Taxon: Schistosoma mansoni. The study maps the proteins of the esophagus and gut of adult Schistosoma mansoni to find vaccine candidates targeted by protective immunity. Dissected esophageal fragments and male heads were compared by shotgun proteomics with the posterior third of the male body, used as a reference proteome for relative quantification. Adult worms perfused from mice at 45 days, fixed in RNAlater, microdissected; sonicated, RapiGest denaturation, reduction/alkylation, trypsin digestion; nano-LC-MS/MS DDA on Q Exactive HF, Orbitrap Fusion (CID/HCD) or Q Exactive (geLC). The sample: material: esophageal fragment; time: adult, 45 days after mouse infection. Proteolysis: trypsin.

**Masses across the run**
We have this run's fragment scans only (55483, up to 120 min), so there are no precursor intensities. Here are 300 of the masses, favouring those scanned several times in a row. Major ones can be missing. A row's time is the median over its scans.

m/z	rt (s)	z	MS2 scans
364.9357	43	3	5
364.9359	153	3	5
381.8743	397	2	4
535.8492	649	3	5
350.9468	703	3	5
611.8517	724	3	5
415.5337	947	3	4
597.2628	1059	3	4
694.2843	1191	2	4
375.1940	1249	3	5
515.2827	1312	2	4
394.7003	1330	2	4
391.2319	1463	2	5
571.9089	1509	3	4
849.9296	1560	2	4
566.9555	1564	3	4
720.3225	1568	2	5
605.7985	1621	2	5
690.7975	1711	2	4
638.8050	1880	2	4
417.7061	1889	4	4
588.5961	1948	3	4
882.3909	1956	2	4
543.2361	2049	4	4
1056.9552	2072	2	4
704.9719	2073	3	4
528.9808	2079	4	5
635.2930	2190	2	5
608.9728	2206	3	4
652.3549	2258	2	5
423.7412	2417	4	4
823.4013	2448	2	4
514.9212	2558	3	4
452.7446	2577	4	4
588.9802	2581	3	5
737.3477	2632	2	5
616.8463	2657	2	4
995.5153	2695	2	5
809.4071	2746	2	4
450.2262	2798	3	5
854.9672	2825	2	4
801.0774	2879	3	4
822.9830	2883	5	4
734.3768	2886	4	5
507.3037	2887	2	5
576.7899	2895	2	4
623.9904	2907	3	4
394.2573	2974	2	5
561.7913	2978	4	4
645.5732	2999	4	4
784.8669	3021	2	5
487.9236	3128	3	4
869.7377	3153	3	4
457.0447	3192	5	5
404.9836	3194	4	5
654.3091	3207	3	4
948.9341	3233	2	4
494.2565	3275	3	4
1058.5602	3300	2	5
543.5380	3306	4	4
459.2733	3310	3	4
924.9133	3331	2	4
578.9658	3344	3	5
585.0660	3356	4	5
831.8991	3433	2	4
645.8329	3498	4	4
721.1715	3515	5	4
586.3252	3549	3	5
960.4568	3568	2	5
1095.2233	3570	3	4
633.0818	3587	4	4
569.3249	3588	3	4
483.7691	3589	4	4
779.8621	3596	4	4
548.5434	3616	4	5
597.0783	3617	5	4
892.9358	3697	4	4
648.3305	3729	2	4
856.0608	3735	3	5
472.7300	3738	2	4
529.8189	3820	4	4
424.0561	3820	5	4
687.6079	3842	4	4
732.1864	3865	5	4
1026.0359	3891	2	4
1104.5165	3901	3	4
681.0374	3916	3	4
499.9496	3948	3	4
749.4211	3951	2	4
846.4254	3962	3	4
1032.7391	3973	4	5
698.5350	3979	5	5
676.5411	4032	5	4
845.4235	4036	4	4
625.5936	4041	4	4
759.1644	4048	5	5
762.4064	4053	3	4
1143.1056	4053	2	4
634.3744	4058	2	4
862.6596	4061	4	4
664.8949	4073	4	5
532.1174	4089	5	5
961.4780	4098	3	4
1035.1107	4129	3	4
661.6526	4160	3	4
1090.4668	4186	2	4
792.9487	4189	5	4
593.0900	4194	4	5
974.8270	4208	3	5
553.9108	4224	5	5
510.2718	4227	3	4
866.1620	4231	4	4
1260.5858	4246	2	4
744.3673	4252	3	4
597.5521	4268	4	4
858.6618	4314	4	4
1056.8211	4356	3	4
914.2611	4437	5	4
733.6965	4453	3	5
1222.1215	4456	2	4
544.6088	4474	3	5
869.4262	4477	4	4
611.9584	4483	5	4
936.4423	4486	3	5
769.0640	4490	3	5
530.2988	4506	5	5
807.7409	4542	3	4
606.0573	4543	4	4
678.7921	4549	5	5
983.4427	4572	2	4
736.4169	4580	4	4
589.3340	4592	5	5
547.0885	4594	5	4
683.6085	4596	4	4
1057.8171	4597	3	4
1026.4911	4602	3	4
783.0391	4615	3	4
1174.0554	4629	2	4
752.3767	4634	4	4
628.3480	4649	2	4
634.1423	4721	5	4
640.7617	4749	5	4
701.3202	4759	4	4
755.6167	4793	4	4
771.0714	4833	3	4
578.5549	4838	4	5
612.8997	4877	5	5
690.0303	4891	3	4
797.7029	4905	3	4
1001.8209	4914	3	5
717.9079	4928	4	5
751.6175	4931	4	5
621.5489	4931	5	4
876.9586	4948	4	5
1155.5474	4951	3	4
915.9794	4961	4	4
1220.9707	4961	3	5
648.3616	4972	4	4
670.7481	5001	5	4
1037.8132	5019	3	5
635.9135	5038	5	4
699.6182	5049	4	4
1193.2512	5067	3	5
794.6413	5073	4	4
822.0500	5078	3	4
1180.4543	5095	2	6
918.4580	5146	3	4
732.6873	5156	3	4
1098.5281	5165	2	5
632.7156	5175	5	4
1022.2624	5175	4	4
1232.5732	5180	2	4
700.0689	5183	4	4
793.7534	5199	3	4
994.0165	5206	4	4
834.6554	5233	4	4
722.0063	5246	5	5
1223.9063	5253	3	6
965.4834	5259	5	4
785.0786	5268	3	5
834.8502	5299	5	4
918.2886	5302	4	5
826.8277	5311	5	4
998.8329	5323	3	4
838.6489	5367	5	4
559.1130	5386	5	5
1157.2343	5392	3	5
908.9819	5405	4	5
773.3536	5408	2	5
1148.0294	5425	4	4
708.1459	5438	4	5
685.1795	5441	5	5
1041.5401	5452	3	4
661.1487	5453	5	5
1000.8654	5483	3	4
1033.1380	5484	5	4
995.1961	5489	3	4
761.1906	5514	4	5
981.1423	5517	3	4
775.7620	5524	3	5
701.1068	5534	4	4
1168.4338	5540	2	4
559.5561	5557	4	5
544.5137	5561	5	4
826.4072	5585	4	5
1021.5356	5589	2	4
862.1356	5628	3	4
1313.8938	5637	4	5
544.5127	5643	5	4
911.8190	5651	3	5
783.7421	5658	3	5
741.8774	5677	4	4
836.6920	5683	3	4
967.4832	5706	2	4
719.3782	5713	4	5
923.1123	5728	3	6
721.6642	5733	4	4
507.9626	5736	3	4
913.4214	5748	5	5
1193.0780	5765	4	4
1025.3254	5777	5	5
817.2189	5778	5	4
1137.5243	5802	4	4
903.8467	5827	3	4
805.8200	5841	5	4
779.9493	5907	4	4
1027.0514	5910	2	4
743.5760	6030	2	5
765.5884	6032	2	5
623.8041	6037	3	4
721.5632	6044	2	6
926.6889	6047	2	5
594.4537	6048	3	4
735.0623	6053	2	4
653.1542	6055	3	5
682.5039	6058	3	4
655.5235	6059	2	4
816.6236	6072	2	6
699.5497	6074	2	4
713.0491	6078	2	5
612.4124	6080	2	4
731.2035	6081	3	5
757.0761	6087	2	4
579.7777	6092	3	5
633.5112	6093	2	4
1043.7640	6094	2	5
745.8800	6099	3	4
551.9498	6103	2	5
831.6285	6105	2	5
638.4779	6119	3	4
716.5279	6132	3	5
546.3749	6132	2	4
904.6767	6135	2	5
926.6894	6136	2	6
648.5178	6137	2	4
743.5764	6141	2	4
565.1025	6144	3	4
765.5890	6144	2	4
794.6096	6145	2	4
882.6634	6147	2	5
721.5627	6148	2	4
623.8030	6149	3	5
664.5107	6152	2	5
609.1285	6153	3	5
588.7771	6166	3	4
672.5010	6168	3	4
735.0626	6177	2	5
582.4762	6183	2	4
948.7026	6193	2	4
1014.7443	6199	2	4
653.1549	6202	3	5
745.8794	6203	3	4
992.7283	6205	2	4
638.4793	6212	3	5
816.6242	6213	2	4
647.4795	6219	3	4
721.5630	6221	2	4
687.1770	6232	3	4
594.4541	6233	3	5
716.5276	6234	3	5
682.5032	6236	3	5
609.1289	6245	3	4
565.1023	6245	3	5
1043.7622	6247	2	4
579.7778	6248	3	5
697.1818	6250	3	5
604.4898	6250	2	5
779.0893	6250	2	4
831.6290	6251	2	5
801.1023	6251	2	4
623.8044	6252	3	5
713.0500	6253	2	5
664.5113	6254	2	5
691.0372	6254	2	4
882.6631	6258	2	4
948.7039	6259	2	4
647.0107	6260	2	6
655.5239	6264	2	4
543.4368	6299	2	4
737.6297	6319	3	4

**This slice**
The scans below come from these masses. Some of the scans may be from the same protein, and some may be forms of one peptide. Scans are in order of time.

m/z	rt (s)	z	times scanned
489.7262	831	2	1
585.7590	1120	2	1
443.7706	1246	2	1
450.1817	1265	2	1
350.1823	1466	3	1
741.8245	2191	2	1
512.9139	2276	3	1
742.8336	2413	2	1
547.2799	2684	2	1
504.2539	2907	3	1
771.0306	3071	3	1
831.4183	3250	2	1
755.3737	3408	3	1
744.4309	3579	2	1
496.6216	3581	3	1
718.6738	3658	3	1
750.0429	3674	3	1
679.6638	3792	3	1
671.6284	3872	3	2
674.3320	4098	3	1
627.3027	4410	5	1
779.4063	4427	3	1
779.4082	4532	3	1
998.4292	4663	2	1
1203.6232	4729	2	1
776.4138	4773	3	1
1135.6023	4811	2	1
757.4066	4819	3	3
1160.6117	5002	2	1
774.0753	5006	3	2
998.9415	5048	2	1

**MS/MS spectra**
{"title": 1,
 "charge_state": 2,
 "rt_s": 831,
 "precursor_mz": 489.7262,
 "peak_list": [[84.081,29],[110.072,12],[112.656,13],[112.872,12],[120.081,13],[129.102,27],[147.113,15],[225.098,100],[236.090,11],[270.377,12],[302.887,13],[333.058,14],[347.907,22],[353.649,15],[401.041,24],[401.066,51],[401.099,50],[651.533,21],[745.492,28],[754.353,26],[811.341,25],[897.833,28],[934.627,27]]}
Peaks accounted for: 147.11 (y1 +K); 754.35 (y6); 225.10 (b2 +SH); 129.10 (y1-H2O); 84.08 (imm(K-NH3)); 110.07 (imm(H)); 120.08 (imm(F))
Top hit: SHC[+57.0215]DKFGK - 0.90
Source protein: Major vault protein (A0A5K4F4G0)

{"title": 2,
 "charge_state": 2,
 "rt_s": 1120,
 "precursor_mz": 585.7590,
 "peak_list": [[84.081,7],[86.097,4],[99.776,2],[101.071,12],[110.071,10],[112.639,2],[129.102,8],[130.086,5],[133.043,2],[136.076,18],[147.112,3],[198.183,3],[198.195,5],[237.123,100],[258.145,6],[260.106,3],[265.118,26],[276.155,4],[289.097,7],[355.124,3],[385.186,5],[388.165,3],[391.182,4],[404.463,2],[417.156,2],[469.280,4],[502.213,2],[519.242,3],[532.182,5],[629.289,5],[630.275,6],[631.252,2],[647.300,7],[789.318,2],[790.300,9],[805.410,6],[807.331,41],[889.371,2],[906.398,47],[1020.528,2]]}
Peaks accounted for: 147.11 (y1 +K); 276.16 (y2 +E); 391.18 (y3 +D); 519.24 (y4 +Q); 647.30 (y5 +Q); 807.33 (y6 +C[+57.0215]); 906.40 (y7 +V); 265.12 (b2 +TY); 129.10 (y1-H2O); 130.09 (y1-NH3); 258.15 (y2-H2O); 502.21 (y4-NH3); 629.29 (y5-H2O); 630.28 (y5-NH3); 789.32 (y6-H2O); 790.30 (y6-NH3); 889.37 (y7-NH3); 237.12 (a2); 260.11 (int(VC[+57.0215])); 289.10 (int(C[+57.0215]Q)); 388.17 (int(VC[+57.0215]Q)); 417.16 (int(C[+57.0215]QQ)); 532.18 (int(C[+57.0215]QQD)); 84.08 (imm(K-NH3)); 101.07 (imm(Q)); 133.04 (imm(C(cam))); 136.08 (imm(Y))
Top hit: TYVC[+57.0215]QQDEK - 0.99
Source protein: Major vault protein (A0A5K4F4G0)

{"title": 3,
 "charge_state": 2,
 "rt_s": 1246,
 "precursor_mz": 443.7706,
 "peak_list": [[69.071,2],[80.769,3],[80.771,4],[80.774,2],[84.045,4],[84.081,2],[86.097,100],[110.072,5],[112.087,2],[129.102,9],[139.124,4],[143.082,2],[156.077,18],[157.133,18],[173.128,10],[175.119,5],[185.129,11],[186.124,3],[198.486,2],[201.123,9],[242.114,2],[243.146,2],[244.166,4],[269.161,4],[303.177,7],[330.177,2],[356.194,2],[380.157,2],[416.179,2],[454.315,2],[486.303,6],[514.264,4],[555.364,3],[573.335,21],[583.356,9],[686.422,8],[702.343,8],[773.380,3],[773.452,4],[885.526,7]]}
Peaks accounted for: 244.17 (y2 +PK); 486.30 (y5 +GGK); 573.34 (y6 +S); 686.42 (y7 +L); 773.45 (y8 +S); 201.12 (b2 +LS); 129.10 (y1-H2O); 173.13 (a2); 186.12 (int(GK)); 243.15 (int(GGK)); 330.18 (int(SGGK)); 84.08 (imm(K-NH3)); 86.10 (imm(L/I))
Top hit: LSLSGGKPK - 0.99
Source protein: Major vault protein (A0A5K4F4G0)
Likely also present: IASTASSIH (2+), giving 156.08 (y1); 185.13 (b2); 269.16 (y2); 356.19 (y3); 514.26 (y5); 702.34 (y7); 773.38 (y8)

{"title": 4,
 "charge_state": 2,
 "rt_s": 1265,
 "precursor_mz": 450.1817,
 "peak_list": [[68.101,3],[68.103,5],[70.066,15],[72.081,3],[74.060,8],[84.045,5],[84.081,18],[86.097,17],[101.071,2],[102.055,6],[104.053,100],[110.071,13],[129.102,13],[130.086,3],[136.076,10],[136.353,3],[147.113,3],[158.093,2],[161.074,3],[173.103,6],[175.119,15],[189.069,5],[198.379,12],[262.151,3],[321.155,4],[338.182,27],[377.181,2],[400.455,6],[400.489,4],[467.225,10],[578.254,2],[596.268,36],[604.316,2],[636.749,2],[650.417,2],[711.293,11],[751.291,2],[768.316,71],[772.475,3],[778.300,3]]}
Peaks accounted for: 175.12 (y1 +R); 338.18 (y2 +Y); 467.23 (y3 +E); 596.27 (y4 +E); 711.29 (y5 +D); 768.32 (y6 +G); 189.07 (b2 +MG); 158.09 (y1-NH3); 321.16 (y2-NH3); 578.25 (y4-H2O); 751.29 (y6-NH3); 161.07 (a2); 84.05 (imm(E-H2O)); 102.06 (imm(E)); 104.05 (imm(M)); 136.08 (imm(Y))
Top hit: MGDEEYR - 0.99
Source protein: Major vault protein (A0A5K4F4G0)

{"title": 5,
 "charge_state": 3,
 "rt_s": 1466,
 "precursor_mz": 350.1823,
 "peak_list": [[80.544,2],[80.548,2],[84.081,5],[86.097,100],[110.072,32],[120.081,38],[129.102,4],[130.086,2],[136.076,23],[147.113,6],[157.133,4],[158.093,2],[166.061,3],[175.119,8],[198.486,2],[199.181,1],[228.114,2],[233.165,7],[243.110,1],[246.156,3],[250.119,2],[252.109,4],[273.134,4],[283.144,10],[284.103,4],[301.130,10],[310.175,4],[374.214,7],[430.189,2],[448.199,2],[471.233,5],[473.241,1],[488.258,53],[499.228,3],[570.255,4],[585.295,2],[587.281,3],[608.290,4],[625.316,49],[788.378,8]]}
Peaks accounted for: 175.12 (y1 +R); 246.16 (y2 +A); 374.21 (y3 +Q); 488.26 (y4 +N); 625.32 (y5 +H); 788.38 (y6 +Y); 158.09 (y1-NH3); 471.23 (y4-NH3); 608.29 (y5-NH3); 233.17 (a2); 243.11 (int(NQ)); 252.11 (int(HN)); 273.13 (int(YH-CO)); 301.13 (int(YH)); 448.20 (int(FYH)); 86.10 (imm(L/I)); 110.07 (imm(H)); 120.08 (imm(F)); 136.08 (imm(Y))
Top hit: LFYHNQAR - 0.99
Source protein: Nuclear transport factor 2 (Q15ES0)

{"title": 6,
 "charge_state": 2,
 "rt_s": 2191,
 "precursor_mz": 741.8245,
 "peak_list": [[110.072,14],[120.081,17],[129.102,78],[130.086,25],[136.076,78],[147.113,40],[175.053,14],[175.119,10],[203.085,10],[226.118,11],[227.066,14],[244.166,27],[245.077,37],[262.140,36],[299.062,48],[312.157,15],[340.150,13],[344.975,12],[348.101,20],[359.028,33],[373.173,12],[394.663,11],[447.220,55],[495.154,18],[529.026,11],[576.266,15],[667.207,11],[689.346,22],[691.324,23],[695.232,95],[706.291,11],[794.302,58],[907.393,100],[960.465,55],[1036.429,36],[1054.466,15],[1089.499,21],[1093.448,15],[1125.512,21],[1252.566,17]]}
Peaks accounted for: 147.11 (y1 +K); 262.14 (y2 +D); 447.22 (y4 +GQ); 576.27 (y5 +E); 689.35 (y6 +L); 960.47 (y9 +GDV); 1089.50 (y10 +E); 1252.57 (y11 +Y); 695.23 (b6); 794.30 (b7 +V); 907.39 (b8 +L); 1036.43 (b9 +E); 1093.45 (b10 +G); 129.10 (y1-H2O); 130.09 (y1-NH3); 373.17 (y3-NH3); 203.09 (a2); 136.08 (imm(Y))
Top hit: M[+15.9949]T[-18.0106]YEGDVLEGQDK - 0.90
Source protein: Nuclear transport factor 2 (Q15ES0)

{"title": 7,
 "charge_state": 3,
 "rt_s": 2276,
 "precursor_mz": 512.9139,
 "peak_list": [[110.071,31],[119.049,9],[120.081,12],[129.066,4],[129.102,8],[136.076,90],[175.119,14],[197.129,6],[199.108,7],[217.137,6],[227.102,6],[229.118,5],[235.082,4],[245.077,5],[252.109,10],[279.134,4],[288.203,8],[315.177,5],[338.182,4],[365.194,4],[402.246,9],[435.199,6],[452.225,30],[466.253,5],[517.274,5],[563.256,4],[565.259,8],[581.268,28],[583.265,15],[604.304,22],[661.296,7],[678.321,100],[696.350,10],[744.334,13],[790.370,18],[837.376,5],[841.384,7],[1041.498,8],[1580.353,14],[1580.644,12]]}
Peaks accounted for: 175.12 (y1 +R); 338.18 (y2 +Y); 452.23 (y3 +N); 581.27 (y4 +E); 678.32 (y5 +P); 841.38 (y6 +Y); 1041.50 (y8 +SL); 583.27 (b5); 696.35 (b6 +L); 435.20 (y3-NH3); 563.26 (y4-H2O); 661.30 (y5-NH3); 565.26 (b5-H2O); 217.14 (a2); 199.11 (int(PE-CO)); 227.10 (int(PE)); 252.11 (int(NH)); 365.19 (int(LNH)); 110.07 (imm(H)); 136.08 (imm(Y))
Top hit: MLNHSLYPENYR - 0.99
Source protein: Nuclear transport factor 2 (Q15ES0)

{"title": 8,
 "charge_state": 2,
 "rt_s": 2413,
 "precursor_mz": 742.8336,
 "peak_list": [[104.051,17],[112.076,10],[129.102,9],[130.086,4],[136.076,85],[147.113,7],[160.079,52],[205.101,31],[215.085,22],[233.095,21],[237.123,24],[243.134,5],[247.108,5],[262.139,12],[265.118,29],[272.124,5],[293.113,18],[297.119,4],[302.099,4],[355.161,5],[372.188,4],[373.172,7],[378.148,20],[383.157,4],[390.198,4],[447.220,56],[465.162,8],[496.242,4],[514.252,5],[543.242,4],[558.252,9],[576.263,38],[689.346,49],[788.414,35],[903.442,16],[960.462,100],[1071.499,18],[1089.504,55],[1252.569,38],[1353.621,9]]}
Compared with scan 6, the neutral mass is about 2.02 Da heavier. Recurring here: that scan's y1, y2, y4, y5, y6, y9, y10 and y11.
Peaks accounted for: 147.11 (y1 +K); 262.14 (y2 +D); 390.20 (y3 +Q); 447.22 (y4 +G); 576.26 (y5 +E); 689.35 (y6 +L); 788.41 (y7 +V); 903.44 (y8 +D); 960.46 (y9 +G); 1089.50 (y10 +E); 1252.57 (y11 +Y); 1353.62 (y12 +T); 233.10 (b2 +MT); 129.10 (y1-H2O); 130.09 (y1-NH3); 372.19 (y3-H2O); 373.17 (y3-NH3); 558.25 (y5-H2O); 1071.50 (y10-H2O); 215.09 (b2-H2O); 378.15 (b3-H2O); 205.10 (a2); 237.12 (int(TY-CO)); 243.13 (int(LE)); 247.11 (int(TY-H2O)); 265.12 (int(TY)); 272.12 (int(GDV)); 293.11 (int(YE)); 302.10 (int(EGD)); 465.16 (int(YEGD)); 104.05 (imm(M)); 136.08 (imm(Y))
Top hit: MTYEGDVLEGQDK - 0.99
Source protein: Nuclear transport factor 2 (Q15ES0)

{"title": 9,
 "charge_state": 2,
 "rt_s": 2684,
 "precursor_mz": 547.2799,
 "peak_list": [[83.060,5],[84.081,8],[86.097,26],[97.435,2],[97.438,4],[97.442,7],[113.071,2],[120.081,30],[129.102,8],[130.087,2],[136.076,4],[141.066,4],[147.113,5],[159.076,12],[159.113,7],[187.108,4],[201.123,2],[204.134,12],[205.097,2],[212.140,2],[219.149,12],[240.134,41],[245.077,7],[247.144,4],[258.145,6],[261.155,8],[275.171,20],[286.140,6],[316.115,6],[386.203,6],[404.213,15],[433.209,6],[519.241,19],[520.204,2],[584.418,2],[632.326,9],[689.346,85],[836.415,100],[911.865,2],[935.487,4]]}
Peaks accounted for: 147.11 (y1 +K); 204.13 (y2 +G); 275.17 (y3 +A); 404.21 (y4 +E); 519.24 (y5 +D); 632.33 (y6 +L); 689.35 (y7 +G); 836.42 (y8 +F); 935.49 (y9 +V); 159.08 (b2 +AS); 258.15 (b3 +V); 129.10 (y1-H2O); 130.09 (y1-NH3); 187.11 (y2-NH3); 386.20 (y4-H2O); 141.07 (b2-H2O); 240.13 (b3-H2O); 205.10 (int(FG)); 219.15 (int(VF-CO)); 245.08 (int(DE)); 247.14 (int(VF)); 286.14 (int(GLD)); 316.12 (int(DEA)); 433.21 (int(FGLD)); 84.08 (imm(K-NH3)); 86.10 (imm(L/I)); 120.08 (imm(F))
Top hit: ASVFGLDEAGK - 0.99
Source protein: Major vault protein (A0A5K4F4G0)

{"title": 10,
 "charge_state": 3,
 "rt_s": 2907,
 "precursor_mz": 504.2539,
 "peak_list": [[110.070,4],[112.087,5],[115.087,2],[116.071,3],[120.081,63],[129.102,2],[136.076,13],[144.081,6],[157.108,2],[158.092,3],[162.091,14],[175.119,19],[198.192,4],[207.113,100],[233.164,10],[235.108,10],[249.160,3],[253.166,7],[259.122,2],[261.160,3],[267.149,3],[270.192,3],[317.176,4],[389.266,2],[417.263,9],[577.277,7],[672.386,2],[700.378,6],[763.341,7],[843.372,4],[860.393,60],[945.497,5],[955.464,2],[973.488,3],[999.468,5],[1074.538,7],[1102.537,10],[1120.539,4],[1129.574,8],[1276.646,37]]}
Peaks accounted for: 175.12 (y1 +R); 577.28 (y4 +C[+57.0215]LE); 763.34 (y6 +GE); 860.39 (y7 +P); 1129.57 (y9 +LR); 1276.65 (y10 +F); 235.11 (b2 +SF); 157.11 (y1-H2O); 158.09 (y1-NH3); 843.37 (y7-NH3); 999.47 (y8-NH3); 317.18 (b5-H2O²⁺); 207.11 (a2); 233.16 (int(FL-CO)); 261.16 (int(FL)); 270.19 (int(LR)); 417.26 (int(FLR)); 112.09 (imm(R-NH3)); 120.08 (imm(F))
Top hit: SFFLRPGEC[+57.0215]LER - 0.99
Source protein: Major vault protein (A0A5K4F4G0)

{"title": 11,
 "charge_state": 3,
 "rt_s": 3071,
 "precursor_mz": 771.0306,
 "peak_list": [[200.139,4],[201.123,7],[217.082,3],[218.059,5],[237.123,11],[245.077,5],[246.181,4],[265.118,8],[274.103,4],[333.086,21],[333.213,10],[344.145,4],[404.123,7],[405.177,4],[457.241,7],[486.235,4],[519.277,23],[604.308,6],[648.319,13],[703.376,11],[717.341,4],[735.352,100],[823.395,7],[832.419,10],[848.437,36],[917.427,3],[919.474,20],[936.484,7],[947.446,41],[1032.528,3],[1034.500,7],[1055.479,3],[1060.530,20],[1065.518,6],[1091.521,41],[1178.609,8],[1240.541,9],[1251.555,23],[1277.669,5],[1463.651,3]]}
Peaks accounted for: 246.18 (y2 +VK); 333.21 (y3 +S); 519.28 (y5 +GE); 648.32 (y6 +E); 735.35 (y7 +S); 848.44 (y8 +I); 919.47 (y9 +A); 1034.50 (y10 +D); 1091.52 (y11 +G); 1251.56 (y12 +C[+57.0215]); 200.14 (b2 +AK); 457.24 (b4 +EQ); 604.31 (b5 +F); 703.38 (b6 +V); 832.42 (b7 +E); 947.45 (b8 +D); 1060.53 (b9 +I); 1463.65 (b13); 717.34 (y7-H2O); 201.12 (int(IS)); 217.08 (int(SE)); 218.06 (int(C[+57.0215]G)); 245.08 (int(ED)); 274.10 (int(SEG)); 333.09 (int(C[+57.0215]GD)); 344.15 (int(VED)); 404.12 (int(C[+57.0215]GDA)); 405.18 (int(EQF))
Top hit: AKEQFVEDIC[+57.0215]GDAISEGESVK - 0.99
Source protein: Major vault protein (A0A5K4F4G0)
Likely also present: TYVLEIDQYQAAK (2+), giving 265.12 (b2); 823.40 (y7); 936.48 (y8); 1065.52 (y9); 1178.61 (y10); 1277.67 (y11)

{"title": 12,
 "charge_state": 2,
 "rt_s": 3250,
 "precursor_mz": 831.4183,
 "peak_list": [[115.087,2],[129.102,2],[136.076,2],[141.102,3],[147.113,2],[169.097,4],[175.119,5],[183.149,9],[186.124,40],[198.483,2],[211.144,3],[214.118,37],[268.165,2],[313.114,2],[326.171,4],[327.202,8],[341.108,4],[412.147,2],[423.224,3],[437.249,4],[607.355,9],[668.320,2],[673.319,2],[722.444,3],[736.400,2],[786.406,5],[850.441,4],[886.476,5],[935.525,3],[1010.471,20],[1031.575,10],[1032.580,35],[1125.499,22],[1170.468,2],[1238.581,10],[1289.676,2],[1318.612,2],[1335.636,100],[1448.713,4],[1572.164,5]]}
Peaks accounted for: 175.12 (y1 +R); 437.25 (y3 +YV); 607.36 (y5 +GI); 736.40 (y6 +E); 850.44 (y7 +N); 1010.47 (y8 +C[+57.0215]); 1125.50 (y9 +D); 1238.58 (y10 +L); 1335.64 (y11 +P); 668.32 (y11²⁺); 1448.71 (y12 +I); 214.12 (b2 +NV); 327.20 (b3 +I); 1318.61 (y11-NH3); 186.12 (a2); 183.15 (int(IP-CO)); 211.14 (int(IP)); 326.17 (int(PLD)); 136.08 (imm(Y))
Top hit: NVIPLDC[+57.0215]NEGIYVR - 0.99
Source protein: Major vault protein (A0A5K4F4G0)

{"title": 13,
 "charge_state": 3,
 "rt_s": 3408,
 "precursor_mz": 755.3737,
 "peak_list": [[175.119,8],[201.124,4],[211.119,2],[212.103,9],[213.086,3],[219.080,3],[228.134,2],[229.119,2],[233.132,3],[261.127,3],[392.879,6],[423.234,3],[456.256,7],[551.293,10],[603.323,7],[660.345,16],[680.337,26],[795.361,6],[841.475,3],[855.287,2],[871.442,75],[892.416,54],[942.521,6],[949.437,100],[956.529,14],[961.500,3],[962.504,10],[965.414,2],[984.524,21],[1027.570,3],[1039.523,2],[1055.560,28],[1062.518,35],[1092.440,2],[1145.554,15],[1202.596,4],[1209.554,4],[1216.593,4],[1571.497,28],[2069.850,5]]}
Peaks accounted for: 175.12 (y1 +R); 423.23 (y3 +FT); 551.29 (y4 +Q); 680.34 (y5 +E); 795.36 (y6 +D); 892.42 (y7 +P); 949.44 (y8 +G); 1062.52 (y9 +L); 1209.55 (y10 +M[+15.9949]); 456.26 (b4); 603.32 (b5 +F); 660.35 (b6 +G); 871.44 (b8 +PN); 984.52 (b9 +L); 1055.56 (b10 +A); 1202.60 (b11 +M[+15.9949]); 1145.55 (y10-CH4SO); 1216.59 (y11-CH4SO); 211.12 (b2-NH3); 956.53 (a9); 1027.57 (a10); 201.12 (int(VE-CO)); 212.10 (int(PN)); 213.09 (int(PD)); 219.08 (int(AM[+15.9949])); 228.13 (int(NL)); 229.12 (int(VE)); 233.13 (int(M[+15.9949]L-CO)); 261.13 (int(M[+15.9949]L))
Top hit: ARVEFGPNLAM[+15.9949]LGPDEQFTR - 0.99
Source protein: Major vault protein (A0A5K4F4G0)

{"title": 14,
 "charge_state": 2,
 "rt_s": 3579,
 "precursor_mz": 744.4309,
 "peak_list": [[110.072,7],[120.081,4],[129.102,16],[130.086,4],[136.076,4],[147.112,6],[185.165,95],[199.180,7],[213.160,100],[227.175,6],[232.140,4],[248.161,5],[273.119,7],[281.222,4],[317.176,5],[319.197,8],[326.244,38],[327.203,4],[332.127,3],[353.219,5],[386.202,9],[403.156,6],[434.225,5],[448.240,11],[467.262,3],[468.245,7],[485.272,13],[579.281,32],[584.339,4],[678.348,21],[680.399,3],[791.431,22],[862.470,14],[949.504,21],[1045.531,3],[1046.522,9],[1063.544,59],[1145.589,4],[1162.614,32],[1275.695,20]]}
Peaks accounted for: 147.11 (y1 +K); 248.16 (y2 +T); 319.20 (y3 +A); 448.24 (y4 +E); 579.28 (y5 +M); 678.35 (y6 +V); 791.43 (y7 +L); 862.47 (y8 +A); 949.50 (y9 +S); 1063.54 (y10 +N); 1162.61 (y11 +V); 1275.70 (y12 +L); 213.16 (b2 +VI); 326.24 (b3 +L); 129.10 (y1-H2O); 130.09 (y1-NH3); 1045.53 (y10-H2O); 1046.52 (y10-NH3); 1145.59 (y11-NH3); 680.40 (b7-NH3); 185.17 (a2); 199.18 (int(IL-CO)); 227.18 (int(IL)); 273.12 (int(NSA)); 327.20 (int(LVN)); 332.13 (int(MEA)); 386.20 (int(NSAL))
Top hit: VILVNSALVMEATK - 0.99
Source protein: Major vault protein (A0A5K4F4G0)

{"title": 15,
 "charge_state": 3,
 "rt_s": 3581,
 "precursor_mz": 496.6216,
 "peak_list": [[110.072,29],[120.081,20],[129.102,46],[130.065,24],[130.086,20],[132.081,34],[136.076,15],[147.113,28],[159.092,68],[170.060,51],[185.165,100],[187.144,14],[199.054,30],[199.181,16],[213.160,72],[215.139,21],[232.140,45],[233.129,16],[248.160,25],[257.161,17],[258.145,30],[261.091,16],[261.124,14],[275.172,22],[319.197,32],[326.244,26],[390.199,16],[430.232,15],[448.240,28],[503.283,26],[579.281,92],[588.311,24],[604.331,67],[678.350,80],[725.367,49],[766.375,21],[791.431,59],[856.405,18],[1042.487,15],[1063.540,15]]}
The same neutral mass as scan 14, in a different charge state and at about the same time. The peaks in common include that scan's y1, y2, y3, y4, y5, y6, y7 and y10.
Peaks accounted for: 147.11 (y1 +K); 248.16 (y2 +T); 319.20 (y3 +A); 448.24 (y4 +E); 579.28 (y5 +M); 678.35 (y6 +V); 791.43 (y7 +L); 1063.54 (y10 +NSA); 213.16 (b2 +VI); 326.24 (b3 +L); 129.10 (y1-H2O); 130.09 (y1-NH3); 430.23 (y4-H2O); 185.17 (a2); 261.09 (int(ME))
Top hit: VILVNSALVMEATK - 0.99
Source protein: Major vault protein (A0A5K4F4G0)
Likely also present: WPYWMHQLDGR (3+), giving 232.14 (y2); 588.31 (y5); 725.37 (y6); 856.41 (y7); 1042.49 (y8)

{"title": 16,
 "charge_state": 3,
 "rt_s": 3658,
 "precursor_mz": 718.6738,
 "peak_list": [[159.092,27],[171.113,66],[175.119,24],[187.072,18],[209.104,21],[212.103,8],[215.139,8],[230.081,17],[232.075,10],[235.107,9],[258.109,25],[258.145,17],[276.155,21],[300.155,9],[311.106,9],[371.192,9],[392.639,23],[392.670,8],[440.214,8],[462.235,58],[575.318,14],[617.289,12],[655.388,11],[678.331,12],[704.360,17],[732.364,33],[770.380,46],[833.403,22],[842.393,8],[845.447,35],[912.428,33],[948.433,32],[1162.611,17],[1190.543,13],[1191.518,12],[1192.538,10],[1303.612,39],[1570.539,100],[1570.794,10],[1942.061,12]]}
Peaks accounted for: 276.16 (y2 +EK); 462.24 (y3 +W); 575.32 (y4 +L); 833.40 (y6 +EE); 948.43 (y7 +D); 1190.54 (y9 +NQ); 1303.61 (y10 +L); 171.11 (b2 +AV); 704.36 (b7); 258.15 (y2-H2O); 258.11 (int(GEA)); 300.16 (int(IGE)); 371.19 (int(IGEA)); 159.09 (imm(W))
Top hit: AVIGEAYM[+15.9949]LNQDEELWEK - 0.99
Source protein: Major vault protein (A0A5K4F4G0)

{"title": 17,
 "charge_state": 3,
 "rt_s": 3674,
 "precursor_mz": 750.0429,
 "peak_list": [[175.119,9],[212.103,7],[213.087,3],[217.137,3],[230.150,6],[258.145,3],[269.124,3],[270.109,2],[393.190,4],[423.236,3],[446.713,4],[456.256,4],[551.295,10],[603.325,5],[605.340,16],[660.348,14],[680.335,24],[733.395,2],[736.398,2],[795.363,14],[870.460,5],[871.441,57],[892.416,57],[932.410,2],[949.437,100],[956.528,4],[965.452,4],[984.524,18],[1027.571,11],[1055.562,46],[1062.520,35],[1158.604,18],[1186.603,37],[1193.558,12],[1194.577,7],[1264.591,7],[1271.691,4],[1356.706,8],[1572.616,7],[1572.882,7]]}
Against scan 13, this peptide measures about 15.99 Da lighter. The peaks in common include scan 13's y1, y3, y4, y5, y6, y7, y8 and y9. Moved by the same mass: scan 13's b11 to 1186.60, y10 to 1193.56.
Peaks accounted for: 175.12 (y1 +R); 423.24 (y3 +FT); 551.30 (y4 +Q); 680.34 (y5 +E); 795.36 (y6 +D); 892.42 (y7 +P); 446.71 (y7²⁺); 949.44 (y8 +G); 1062.52 (y9 +L); 1193.56 (y10 +M); 1264.59 (y11 +A); 456.26 (b4); 603.33 (b5 +F); 660.35 (b6 +G); 871.44 (b8 +PN); 984.52 (b9 +L); 1055.56 (b10 +A); 1186.60 (b11 +M); 1356.71 (b13 +LG); 932.41 (y8-NH3); 956.53 (a9); 1027.57 (a10); 1158.60 (a11); 212.10 (int(PN)); 213.09 (int(PD)); 269.12 (int(GPN)); 270.11 (int(GPD))
Top hit: ARVEFGPNLAMLGPDEQFTR - 0.99
Source protein: Major vault protein (A0A5K4F4G0)

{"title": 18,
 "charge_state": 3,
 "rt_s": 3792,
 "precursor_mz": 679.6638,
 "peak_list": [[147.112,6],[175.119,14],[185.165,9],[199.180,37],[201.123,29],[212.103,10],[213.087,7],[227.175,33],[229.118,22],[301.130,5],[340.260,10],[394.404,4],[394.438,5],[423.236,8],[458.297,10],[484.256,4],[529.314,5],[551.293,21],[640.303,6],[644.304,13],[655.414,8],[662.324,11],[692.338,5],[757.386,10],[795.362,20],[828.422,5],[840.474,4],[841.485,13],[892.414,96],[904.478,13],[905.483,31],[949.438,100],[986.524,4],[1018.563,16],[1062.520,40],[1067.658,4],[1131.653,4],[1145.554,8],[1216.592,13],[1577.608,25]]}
Against scan 13, this peptide measures about 227.13 Da lighter. Shared peaks include that scan's y1, y3, y4, y6, y7, y8 and y9. Shifted by that mass: scan 13's b8 to 644.30 (b6 here), b9 to 757.39 (b7 here), b10 to 828.42 (b8 here).
Peaks accounted for: 175.12 (y1 +R); 423.24 (y3 +FT); 551.29 (y4 +Q); 795.36 (y6 +DE); 892.41 (y7 +P); 949.44 (y8 +G); 1062.52 (y9 +L); 229.12 (b2 +VE); 644.30 (b6); 757.39 (b7 +L); 828.42 (b8 +A); 1145.55 (b11 +M[+15.9949]LG); 662.32 (y5-H2O); 1216.59 (y11-CH4SO); 201.12 (a2); 212.10 (int(PN)); 213.09 (int(PD))
Top hit: VEFGPNLAM[+15.9949]LGPDEQFTR - 0.99
Source protein: Major vault protein (A0A5K4F4G0)

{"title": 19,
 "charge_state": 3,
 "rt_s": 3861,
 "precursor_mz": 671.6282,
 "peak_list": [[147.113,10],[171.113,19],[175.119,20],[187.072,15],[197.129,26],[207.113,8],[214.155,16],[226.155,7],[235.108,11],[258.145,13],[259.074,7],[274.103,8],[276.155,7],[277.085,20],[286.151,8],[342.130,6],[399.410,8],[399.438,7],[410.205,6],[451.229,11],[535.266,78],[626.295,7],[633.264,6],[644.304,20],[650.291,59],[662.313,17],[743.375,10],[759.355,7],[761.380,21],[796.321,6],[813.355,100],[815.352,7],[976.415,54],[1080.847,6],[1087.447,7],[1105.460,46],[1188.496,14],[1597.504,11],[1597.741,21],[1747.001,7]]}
Peaks accounted for: 175.12 (y1 +R); 535.27 (y4 +TMQ); 650.29 (y5 +D); 813.36 (y6 +Y); 976.42 (y7 +Y); 1105.46 (y8 +E); 662.31 (b6); 761.38 (b7 +V); 286.15 (y2-NH3); 633.26 (y5-NH3); 796.32 (y6-NH3); 1087.45 (y8-H2O); 1188.50 (y9-CH4SO); 410.21 (b4-H2O); 644.30 (b6-H2O); 743.38 (b7-H2O); 214.16 (a2); 171.11 (int(IG)); 187.07 (int(GE)); 207.11 (int(SF-CO)); 235.11 (int(SF)); 259.07 (int(M[+15.9949]E-H2O)); 274.10 (int(GES)); 277.09 (int(M[+15.9949]E))
Top hit: QIGESFVM[+15.9949]EYYDTMQR - 0.99
Source protein: Nuclear transport factor 2 (Q15ES0)

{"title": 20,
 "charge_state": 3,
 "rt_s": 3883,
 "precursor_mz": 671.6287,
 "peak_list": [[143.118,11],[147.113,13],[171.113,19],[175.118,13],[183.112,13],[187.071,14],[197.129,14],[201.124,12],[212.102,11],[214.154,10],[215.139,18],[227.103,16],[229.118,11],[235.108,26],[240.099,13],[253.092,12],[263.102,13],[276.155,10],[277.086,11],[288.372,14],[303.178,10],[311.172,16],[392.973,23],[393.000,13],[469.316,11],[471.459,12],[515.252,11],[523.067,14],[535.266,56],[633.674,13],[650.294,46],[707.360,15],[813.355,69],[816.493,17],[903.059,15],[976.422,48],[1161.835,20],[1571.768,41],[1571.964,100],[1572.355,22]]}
The same precursor as scan 19 and at about the same time. Recurring here: scan 19's y1, y4, y5, y6 and y7.
Peaks accounted for: 175.12 (y1 +R); 303.18 (y2 +Q); 535.27 (y4 +TM); 650.29 (y5 +D); 813.36 (y6 +Y); 976.42 (y7 +Y); 515.25 (b5); 214.15 (a2)
Top hit: QIGESFVM[+15.9949]EYYDTMQR - 0.90
Source protein: Nuclear transport factor 2 (Q15ES0)

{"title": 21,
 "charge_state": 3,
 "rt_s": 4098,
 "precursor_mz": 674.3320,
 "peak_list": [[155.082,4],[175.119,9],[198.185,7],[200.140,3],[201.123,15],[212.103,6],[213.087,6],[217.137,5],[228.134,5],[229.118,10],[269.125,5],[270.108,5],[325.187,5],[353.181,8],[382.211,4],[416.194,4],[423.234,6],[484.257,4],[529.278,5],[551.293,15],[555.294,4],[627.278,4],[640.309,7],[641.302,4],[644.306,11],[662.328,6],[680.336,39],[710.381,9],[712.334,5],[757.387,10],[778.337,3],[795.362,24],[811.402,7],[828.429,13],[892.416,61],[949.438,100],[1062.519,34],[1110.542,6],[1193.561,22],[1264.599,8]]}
Compared with scan 18, the neutral mass is about 16.00 Da lighter. The peaks in common include that scan's b8, y1, y3, y4, y6, y7, y8 and y9.
Peaks accounted for: 175.12 (y1 +R); 423.23 (y3 +FT); 551.29 (y4 +Q); 680.34 (y5 +E); 795.36 (y6 +D); 892.42 (y7 +P); 949.44 (y8 +G); 1062.52 (y9 +L); 1193.56 (y10 +M); 1264.60 (y11 +A); 229.12 (b2 +VE); 644.31 (b6); 757.39 (b7 +L); 828.43 (b8 +A); 662.33 (y5-H2O); 778.34 (y6-NH3); 627.28 (b6-NH3); 811.40 (b8-NH3); 201.12 (a2); 155.08 (int(GP)); 200.14 (int(NL-CO)); 212.10 (int(PN)); 213.09 (int(PD)); 228.13 (int(NL)); 269.13 (int(GPN)); 270.11 (int(GPD)); 325.19 (int(PNL)); 382.21 (int(GPNL)); 416.19 (int(FGPN))
Top hit: VEFGPNLAMLGPDEQFTR - 0.99
Source protein: Major vault protein (A0A5K4F4G0)

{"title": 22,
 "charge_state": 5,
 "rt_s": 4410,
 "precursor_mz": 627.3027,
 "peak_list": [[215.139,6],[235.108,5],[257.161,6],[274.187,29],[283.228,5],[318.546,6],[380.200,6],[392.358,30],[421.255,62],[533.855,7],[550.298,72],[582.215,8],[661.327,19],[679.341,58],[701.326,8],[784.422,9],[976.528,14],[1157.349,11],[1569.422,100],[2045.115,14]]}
Peaks accounted for: 274.19 (y2 +VR); 421.26 (y3 +F); 550.30 (y4 +E); 679.34 (y5 +E); 257.16 (b3 +KAG); 701.33 (b6 +EEW); 661.33 (y5-H2O); 215.14 (int(IT))
Top hit: KAGEEWLITHEDAEYHIC[+57.0215]SALEEFVR - 0.60 or another sequence or form - 0.40
Source protein: Major vault protein (A0A5K4F4G0), if the peptide is right

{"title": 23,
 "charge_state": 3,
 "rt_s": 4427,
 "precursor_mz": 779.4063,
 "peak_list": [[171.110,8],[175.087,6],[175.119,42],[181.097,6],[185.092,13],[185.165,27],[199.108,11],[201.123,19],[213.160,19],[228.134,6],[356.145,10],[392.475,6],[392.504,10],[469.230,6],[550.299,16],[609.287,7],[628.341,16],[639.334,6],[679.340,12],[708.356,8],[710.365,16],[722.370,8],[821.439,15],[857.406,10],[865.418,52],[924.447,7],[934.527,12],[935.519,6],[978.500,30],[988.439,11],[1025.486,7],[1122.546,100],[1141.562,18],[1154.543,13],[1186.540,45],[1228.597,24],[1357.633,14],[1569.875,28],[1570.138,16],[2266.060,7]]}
Peaks accounted for: 175.12 (y1 +R); 710.37 (y5); 857.41 (y6 +M[+15.9949]); 988.44 (y7 +M); 1186.54 (y9 +PT); 213.16 (b2 +IV); 924.45 (y7-CH4SO); 1025.49 (y8-CH4SO); 1122.55 (y9-CH4SO); 934.53 (b9-H2O); 185.17 (a2); 356.15 (int(PEE)); 469.23 (int(PEEL))
Top hit: IVLGPEELTVVPTMM[+15.9949]YC[+57.0215]VIR - 0.85 or another sequence or form - 0.15
Source protein: Major vault protein (A0A5K4F4G0)

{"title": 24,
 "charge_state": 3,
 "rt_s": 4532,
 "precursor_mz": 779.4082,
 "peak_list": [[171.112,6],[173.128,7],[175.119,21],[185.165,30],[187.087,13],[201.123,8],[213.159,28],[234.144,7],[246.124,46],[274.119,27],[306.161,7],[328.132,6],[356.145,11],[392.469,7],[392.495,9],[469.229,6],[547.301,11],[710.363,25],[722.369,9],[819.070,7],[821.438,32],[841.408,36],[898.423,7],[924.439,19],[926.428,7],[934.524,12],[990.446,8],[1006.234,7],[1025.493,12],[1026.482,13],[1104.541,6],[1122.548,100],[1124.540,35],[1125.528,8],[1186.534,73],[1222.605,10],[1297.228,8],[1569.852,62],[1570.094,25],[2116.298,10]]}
Same precursor as scan 23, but 2 min later. A modification may sit on another residue here, which would move the fragments between the two sites. The peaks in common include that scan's b2, y1, y5 and y9.
Peaks accounted for: 175.12 (y1 +R); 547.30 (y4 +C[+57.0215]VI); 710.36 (y5 +Y); 841.41 (y6 +M); 1186.53 (y9 +PTM[+15.9949]); 213.16 (b2 +IV); 924.44 (y7-CH4SO); 1025.49 (y8-CH4SO); 1122.55 (y9-CH4SO); 934.52 (b9-H2O); 185.17 (a2); 356.15 (int(PEE)); 469.23 (int(PEEL))
Top hit: IVLGPEELTVVPTM[+15.9949]MYC[+57.0215]VIR - 0.90
Source protein: Major vault protein (A0A5K4F4G0)

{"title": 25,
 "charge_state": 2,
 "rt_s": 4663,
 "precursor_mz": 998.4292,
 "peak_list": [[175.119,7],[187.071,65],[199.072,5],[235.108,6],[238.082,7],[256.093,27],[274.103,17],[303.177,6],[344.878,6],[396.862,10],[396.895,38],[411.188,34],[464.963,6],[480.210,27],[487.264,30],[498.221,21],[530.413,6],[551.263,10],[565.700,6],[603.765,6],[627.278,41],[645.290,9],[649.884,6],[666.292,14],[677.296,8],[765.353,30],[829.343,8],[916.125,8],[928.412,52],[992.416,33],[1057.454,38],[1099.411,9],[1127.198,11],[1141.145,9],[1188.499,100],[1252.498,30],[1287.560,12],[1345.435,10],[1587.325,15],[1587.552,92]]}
Compared with scan 20, the neutral mass is about 17.02 Da lighter. Recurring here: scan 20's y1 and y2. Shifted by that mass: that scan's b5 to 498.22.
Peaks accounted for: 175.12 (y1 +R); 303.18 (y2 +Q); 551.26 (y4 +TM[+15.9949]); 666.29 (y5 +D); 829.34 (y6 +Y); 992.42 (y7 +Y); 1252.50 (y9 +ME); 411.19 (b4); 498.22 (b5 +S); 645.29 (b6 +F); 487.26 (y4-CH4SO); 765.35 (y6-CH4SO); 928.41 (y7-CH4SO); 1057.45 (y8-CH4SO); 1188.50 (y9-CH4SO); 480.21 (b5-H2O); 627.28 (b6-H2O); 256.09 (int(GES-H2O)); 274.10 (int(GES))
Top hit: [-17.0265]-QIGESFVMEYYDTM[+15.9949]QR - 0.99
Source protein: Nuclear transport factor 2 (Q15ES0)

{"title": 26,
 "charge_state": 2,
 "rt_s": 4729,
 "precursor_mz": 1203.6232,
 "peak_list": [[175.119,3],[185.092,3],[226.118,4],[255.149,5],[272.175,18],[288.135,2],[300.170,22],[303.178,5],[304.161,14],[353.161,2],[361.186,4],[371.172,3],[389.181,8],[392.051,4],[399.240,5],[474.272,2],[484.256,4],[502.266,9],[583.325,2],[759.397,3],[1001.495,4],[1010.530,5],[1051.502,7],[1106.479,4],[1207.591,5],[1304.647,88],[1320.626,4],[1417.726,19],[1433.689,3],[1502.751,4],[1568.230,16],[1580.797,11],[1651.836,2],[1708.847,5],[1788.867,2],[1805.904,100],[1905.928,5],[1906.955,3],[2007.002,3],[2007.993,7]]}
Peaks accounted for: 175.12 (y1 +R); 304.16 (y2 +E); 759.40 (y6); 1051.50 (y8 +YE); 1207.59 (y10 +GV); 1304.65 (y11 +P); 1417.73 (y12 +L); 1580.80 (y13 +Y); 1651.84 (y14 +A); 1708.85 (y15 +G); 1805.90 (y16 +P); 1906.96 (y17 +T); 2007.99 (y18 +T); 300.17 (b2 +WL); 399.24 (b3 +V); 1788.87 (y16-NH3); 583.33 (b5-H2O); 272.18 (a2); 226.12 (int(PGA)); 389.18 (int(PGAY)); 502.27 (int(PGAYL))
Top hit: WLVTTPGAYLPGVYEQIVDER - 0.99
Source protein: Major vault protein (A0A5K4F4G0)

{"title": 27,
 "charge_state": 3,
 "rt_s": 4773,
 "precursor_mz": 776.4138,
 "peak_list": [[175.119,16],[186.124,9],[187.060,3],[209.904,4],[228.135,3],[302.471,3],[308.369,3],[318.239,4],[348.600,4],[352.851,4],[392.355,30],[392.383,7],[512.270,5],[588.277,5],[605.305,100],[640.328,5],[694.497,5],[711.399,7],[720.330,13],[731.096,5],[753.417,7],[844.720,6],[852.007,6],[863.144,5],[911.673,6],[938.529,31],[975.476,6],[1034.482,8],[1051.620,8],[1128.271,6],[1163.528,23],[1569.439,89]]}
Peaks accounted for: 175.12 (y1 +R); 605.31 (y5); 720.33 (y6 +D); 1034.48 (y9 +SNI); 1163.53 (y10 +E); 186.12 (b1 +[+57.0215]-K); 711.40 (b6); 938.53 (b8 +VQ); 1051.62 (b9 +L); 588.28 (y5-NH3); 228.14 (int(VQ)); 512.27 (int(PSEVV)); 640.33 (int(PSEVVQ))
Top hit: [+57.0215]-KLPSEVVQLLESNIDPFADR - 0.35 or another sequence or form - 0.65
Source protein: Major vault protein (A0A5K4F4G0), if the peptide is right

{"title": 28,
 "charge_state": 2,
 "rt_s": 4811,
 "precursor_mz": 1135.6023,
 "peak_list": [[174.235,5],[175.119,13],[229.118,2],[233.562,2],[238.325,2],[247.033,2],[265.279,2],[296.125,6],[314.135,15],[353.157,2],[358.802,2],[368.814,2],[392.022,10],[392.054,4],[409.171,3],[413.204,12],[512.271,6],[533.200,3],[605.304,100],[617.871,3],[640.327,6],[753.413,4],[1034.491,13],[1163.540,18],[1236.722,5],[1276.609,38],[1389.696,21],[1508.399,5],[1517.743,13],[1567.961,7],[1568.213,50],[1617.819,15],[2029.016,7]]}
Peaks accounted for: 175.12 (y1 +R); 605.30 (y5); 1034.49 (y9); 1163.54 (y10 +E); 1276.61 (y11 +L); 1389.70 (y12 +L); 1517.74 (y13 +Q); 2029.02 (y18); 1236.72 (b11); 229.12 (int(EV)); 296.13 (int(PSE-H2O)); 314.14 (int(PSE)); 413.20 (int(PSEV)); 512.27 (int(PSEVV)); 640.33 (int(PSEVVQ))
Top hit: KLPSEVVQLLESNIDPFADR - 0.90
Source protein: Major vault protein (A0A5K4F4G0)

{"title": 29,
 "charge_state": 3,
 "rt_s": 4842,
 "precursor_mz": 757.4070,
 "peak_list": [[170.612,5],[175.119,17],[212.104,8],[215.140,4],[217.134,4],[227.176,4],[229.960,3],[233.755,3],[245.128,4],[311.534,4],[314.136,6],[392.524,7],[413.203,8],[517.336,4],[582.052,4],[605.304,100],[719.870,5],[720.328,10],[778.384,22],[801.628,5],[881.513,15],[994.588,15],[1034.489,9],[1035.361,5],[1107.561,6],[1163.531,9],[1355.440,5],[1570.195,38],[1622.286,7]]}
The same neutral mass as scan 28, at another charge. Shared peaks include scan 28's y1, y5, y9 and y10.
Peaks accounted for: 175.12 (y1 +R); 605.30 (y5); 720.33 (y6 +D); 1034.49 (y9 +SNI); 1163.53 (y10 +E); 881.51 (b8); 994.59 (b9 +L); 217.13 (int(PF-CO)); 227.18 (int(LL)); 245.13 (int(PF)); 314.14 (int(PSE)); 413.20 (int(PSEV))
Top hit: KLPSEVVQLLESNIDPFADR - 0.90
Source protein: Major vault protein (A0A5K4F4G0)

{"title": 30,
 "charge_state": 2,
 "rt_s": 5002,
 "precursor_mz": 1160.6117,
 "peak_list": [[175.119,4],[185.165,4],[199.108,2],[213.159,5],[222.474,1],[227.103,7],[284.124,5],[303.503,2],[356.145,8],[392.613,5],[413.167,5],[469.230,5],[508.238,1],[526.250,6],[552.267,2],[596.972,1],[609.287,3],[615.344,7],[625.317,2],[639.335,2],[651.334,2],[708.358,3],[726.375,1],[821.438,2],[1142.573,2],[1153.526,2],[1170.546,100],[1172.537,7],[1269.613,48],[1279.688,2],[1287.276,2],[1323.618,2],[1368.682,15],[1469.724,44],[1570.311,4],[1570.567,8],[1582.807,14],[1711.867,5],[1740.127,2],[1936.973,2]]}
Relative to scan 23, the neutral mass is about 15.99 Da lighter. The peaks in common include that scan's b2 and y1. Shifted by that mass: scan 23's y9 to 1170.55.
Peaks accounted for: 175.12 (y1 +R); 1170.55 (y9); 1269.61 (y10 +V); 1368.68 (y11 +V); 1469.72 (y12 +T); 1582.81 (y13 +L); 1711.87 (y14 +E); 213.16 (b2 +IV); 1153.53 (y9-NH3); 185.17 (a2); 199.11 (int(PT)); 227.10 (int(PE)); 284.12 (int(GPE)); 356.15 (int(PEE)); 413.17 (int(GPEE)); 469.23 (int(PEEL))
Top hit: IVLGPEELTVVPTMMYC[+57.0215]VIR - 0.90
Source protein: Major vault protein (A0A5K4F4G0)

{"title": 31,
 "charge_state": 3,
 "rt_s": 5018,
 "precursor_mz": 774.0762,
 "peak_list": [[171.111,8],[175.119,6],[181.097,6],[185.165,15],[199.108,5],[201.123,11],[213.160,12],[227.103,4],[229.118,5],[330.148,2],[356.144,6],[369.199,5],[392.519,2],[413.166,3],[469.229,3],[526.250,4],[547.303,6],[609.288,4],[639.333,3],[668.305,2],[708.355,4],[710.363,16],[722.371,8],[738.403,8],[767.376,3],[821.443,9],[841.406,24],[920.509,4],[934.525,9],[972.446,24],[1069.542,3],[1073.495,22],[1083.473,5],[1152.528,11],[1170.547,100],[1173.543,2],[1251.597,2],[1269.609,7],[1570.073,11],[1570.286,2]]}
Same neutral mass as scan 30, at another charge and at about the same time. Shared peaks include scan 30's b2, y1, y9 and y10.
Peaks accounted for: 175.12 (y1 +R); 547.30 (y4 +C[+57.0215]VI); 710.36 (y5 +Y); 841.41 (y6 +M); 972.45 (y7 +M); 1073.50 (y8 +T); 1170.55 (y9 +P); 1269.61 (y10 +V); 213.16 (b2 +IV); 738.40 (b7); 1152.53 (y9-H2O); 1251.60 (y10-H2O); 934.53 (b9-H2O); 185.17 (a2); 171.11 (int(LG)); 181.10 (int(PT-H2O)); 199.11 (int(PT)); 201.12 (int(TV)); 227.10 (int(PE)); 330.15 (int(PTM)); 356.14 (int(PEE)); 413.17 (int(GPEE)); 469.23 (int(PEEL))
Top hit: IVLGPEELTVVPTMMYC[+57.0215]VIR - 0.99
Source protein: Major vault protein (A0A5K4F4G0)

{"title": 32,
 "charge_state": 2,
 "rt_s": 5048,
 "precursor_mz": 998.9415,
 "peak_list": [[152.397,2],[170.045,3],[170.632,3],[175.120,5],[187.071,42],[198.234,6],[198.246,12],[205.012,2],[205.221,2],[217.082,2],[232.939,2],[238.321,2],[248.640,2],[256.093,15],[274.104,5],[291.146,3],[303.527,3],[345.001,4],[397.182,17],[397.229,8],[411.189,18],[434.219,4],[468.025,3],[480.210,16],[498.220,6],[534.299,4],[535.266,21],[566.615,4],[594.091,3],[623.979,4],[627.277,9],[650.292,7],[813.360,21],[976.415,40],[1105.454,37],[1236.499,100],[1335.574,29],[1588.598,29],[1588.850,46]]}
Against scan 19, this peptide measures about 15.99 Da lighter. Shared peaks include that scan's y1, y4, y5, y6, y7 and y8.
Peaks accounted for: 175.12 (y1 +R); 434.22 (y3 +MQ); 535.27 (y4 +T); 650.29 (y5 +D); 813.36 (y6 +Y); 976.42 (y7 +Y); 1105.45 (y8 +E); 1236.50 (y9 +M); 1335.57 (y10 +V); 411.19 (b4-NH3); 498.22 (b5-NH3); 187.07 (int(GE)); 217.08 (int(ES)); 256.09 (int(GES-H2O)); 274.10 (int(GES))
Top hit: QIGESFVMEYYDTMQR - 0.99
Source protein: Nuclear transport factor 2 (Q15ES0)

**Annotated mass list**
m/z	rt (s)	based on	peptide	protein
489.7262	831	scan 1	SHC[+57.0215]DKFGK	Major vault protein (A0A5K4F4G0)
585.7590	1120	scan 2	TYVC[+57.0215]QQDEK	Major vault protein (A0A5K4F4G0)
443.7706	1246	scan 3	LSLSGGKPK	Major vault protein (A0A5K4F4G0)
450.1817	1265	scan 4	MGDEEYR	Major vault protein (A0A5K4F4G0)
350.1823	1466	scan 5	LFYHNQAR	Nuclear transport factor 2 (Q15ES0)
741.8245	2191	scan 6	M[+15.9949]T[-18.0106]YEGDVLEGQDK	Nuclear transport factor 2 (Q15ES0)
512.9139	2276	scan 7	MLNHSLYPENYR	Nuclear transport factor 2 (Q15ES0)
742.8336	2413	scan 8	MTYEGDVLEGQDK	Nuclear transport factor 2 (Q15ES0)
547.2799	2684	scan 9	ASVFGLDEAGK	Major vault protein (A0A5K4F4G0)
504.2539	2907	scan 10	SFFLRPGEC[+57.0215]LER	Major vault protein (A0A5K4F4G0)
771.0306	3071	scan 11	AKEQFVEDIC[+57.0215]GDAISEGESVK	Major vault protein (A0A5K4F4G0)
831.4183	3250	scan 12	NVIPLDC[+57.0215]NEGIYVR	Major vault protein (A0A5K4F4G0)
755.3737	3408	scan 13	ARVEFGPNLAM[+15.9949]LGPDEQFTR	Major vault protein (A0A5K4F4G0)
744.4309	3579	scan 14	VILVNSALVMEATK	Major vault protein (A0A5K4F4G0)
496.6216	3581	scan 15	VILVNSALVMEATK	Major vault protein (A0A5K4F4G0)
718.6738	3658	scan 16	AVIGEAYM[+15.9949]LNQDEELWEK	Major vault protein (A0A5K4F4G0)
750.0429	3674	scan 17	ARVEFGPNLAMLGPDEQFTR	Major vault protein (A0A5K4F4G0)
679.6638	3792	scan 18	VEFGPNLAM[+15.9949]LGPDEQFTR	Major vault protein (A0A5K4F4G0)
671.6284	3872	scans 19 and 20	QIGESFVM[+15.9949]EYYDTMQR	Nuclear transport factor 2 (Q15ES0)
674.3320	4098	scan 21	VEFGPNLAMLGPDEQFTR	Major vault protein (A0A5K4F4G0)
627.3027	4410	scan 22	KAGEEWLITHEDAEYHIC[+57.0215]SALEEFVR (uncertain)	Major vault protein (A0A5K4F4G0), if the peptide is right
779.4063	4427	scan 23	IVLGPEELTVVPTMM[+15.9949]YC[+57.0215]VIR	Major vault protein (A0A5K4F4G0)
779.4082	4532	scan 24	IVLGPEELTVVPTM[+15.9949]MYC[+57.0215]VIR	Major vault protein (A0A5K4F4G0)
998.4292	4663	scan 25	[-17.0265]-QIGESFVMEYYDTM[+15.9949]QR	Nuclear transport factor 2 (Q15ES0)
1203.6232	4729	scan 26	WLVTTPGAYLPGVYEQIVDER	Major vault protein (A0A5K4F4G0)
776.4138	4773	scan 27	[+57.0215]-KLPSEVVQLLESNIDPFADR (only a guess)	Major vault protein (A0A5K4F4G0), if the peptide is right
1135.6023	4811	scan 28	KLPSEVVQLLESNIDPFADR	Major vault protein (A0A5K4F4G0)
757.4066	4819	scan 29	KLPSEVVQLLESNIDPFADR	Major vault protein (A0A5K4F4G0)
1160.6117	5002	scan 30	IVLGPEELTVVPTMMYC[+57.0215]VIR	Major vault protein (A0A5K4F4G0)
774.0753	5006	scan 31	IVLGPEELTVVPTMMYC[+57.0215]VIR	Major vault protein (A0A5K4F4G0)
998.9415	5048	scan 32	QIGESFVMEYYDTMQR	Nuclear transport factor 2 (Q15ES0)

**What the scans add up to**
- Scans 1, 2, 3, 4, 9, 10, 11, 12, 13, 14, 15, 16, 17, 18, 21, 23, 24, 26, 28, 29, 30 and 31: 15 peptides of Major vault protein (A0A5K4F4G0). These scans cover residues 36-64, 87-93, 168-181, 197-217, 235-242, 308-319, 337-357, 390-403, 412-449, 487-515 and 610-620 of its 870 residues. Scans 22 and 27 may belong here too.
- Scans 5, 6, 7, 8, 19, 20, 25 and 32: 4 peptides of Nuclear transport factor 2 (Q15ES0). These scans cover residues 1-28 and 35-55 of its 129 residues.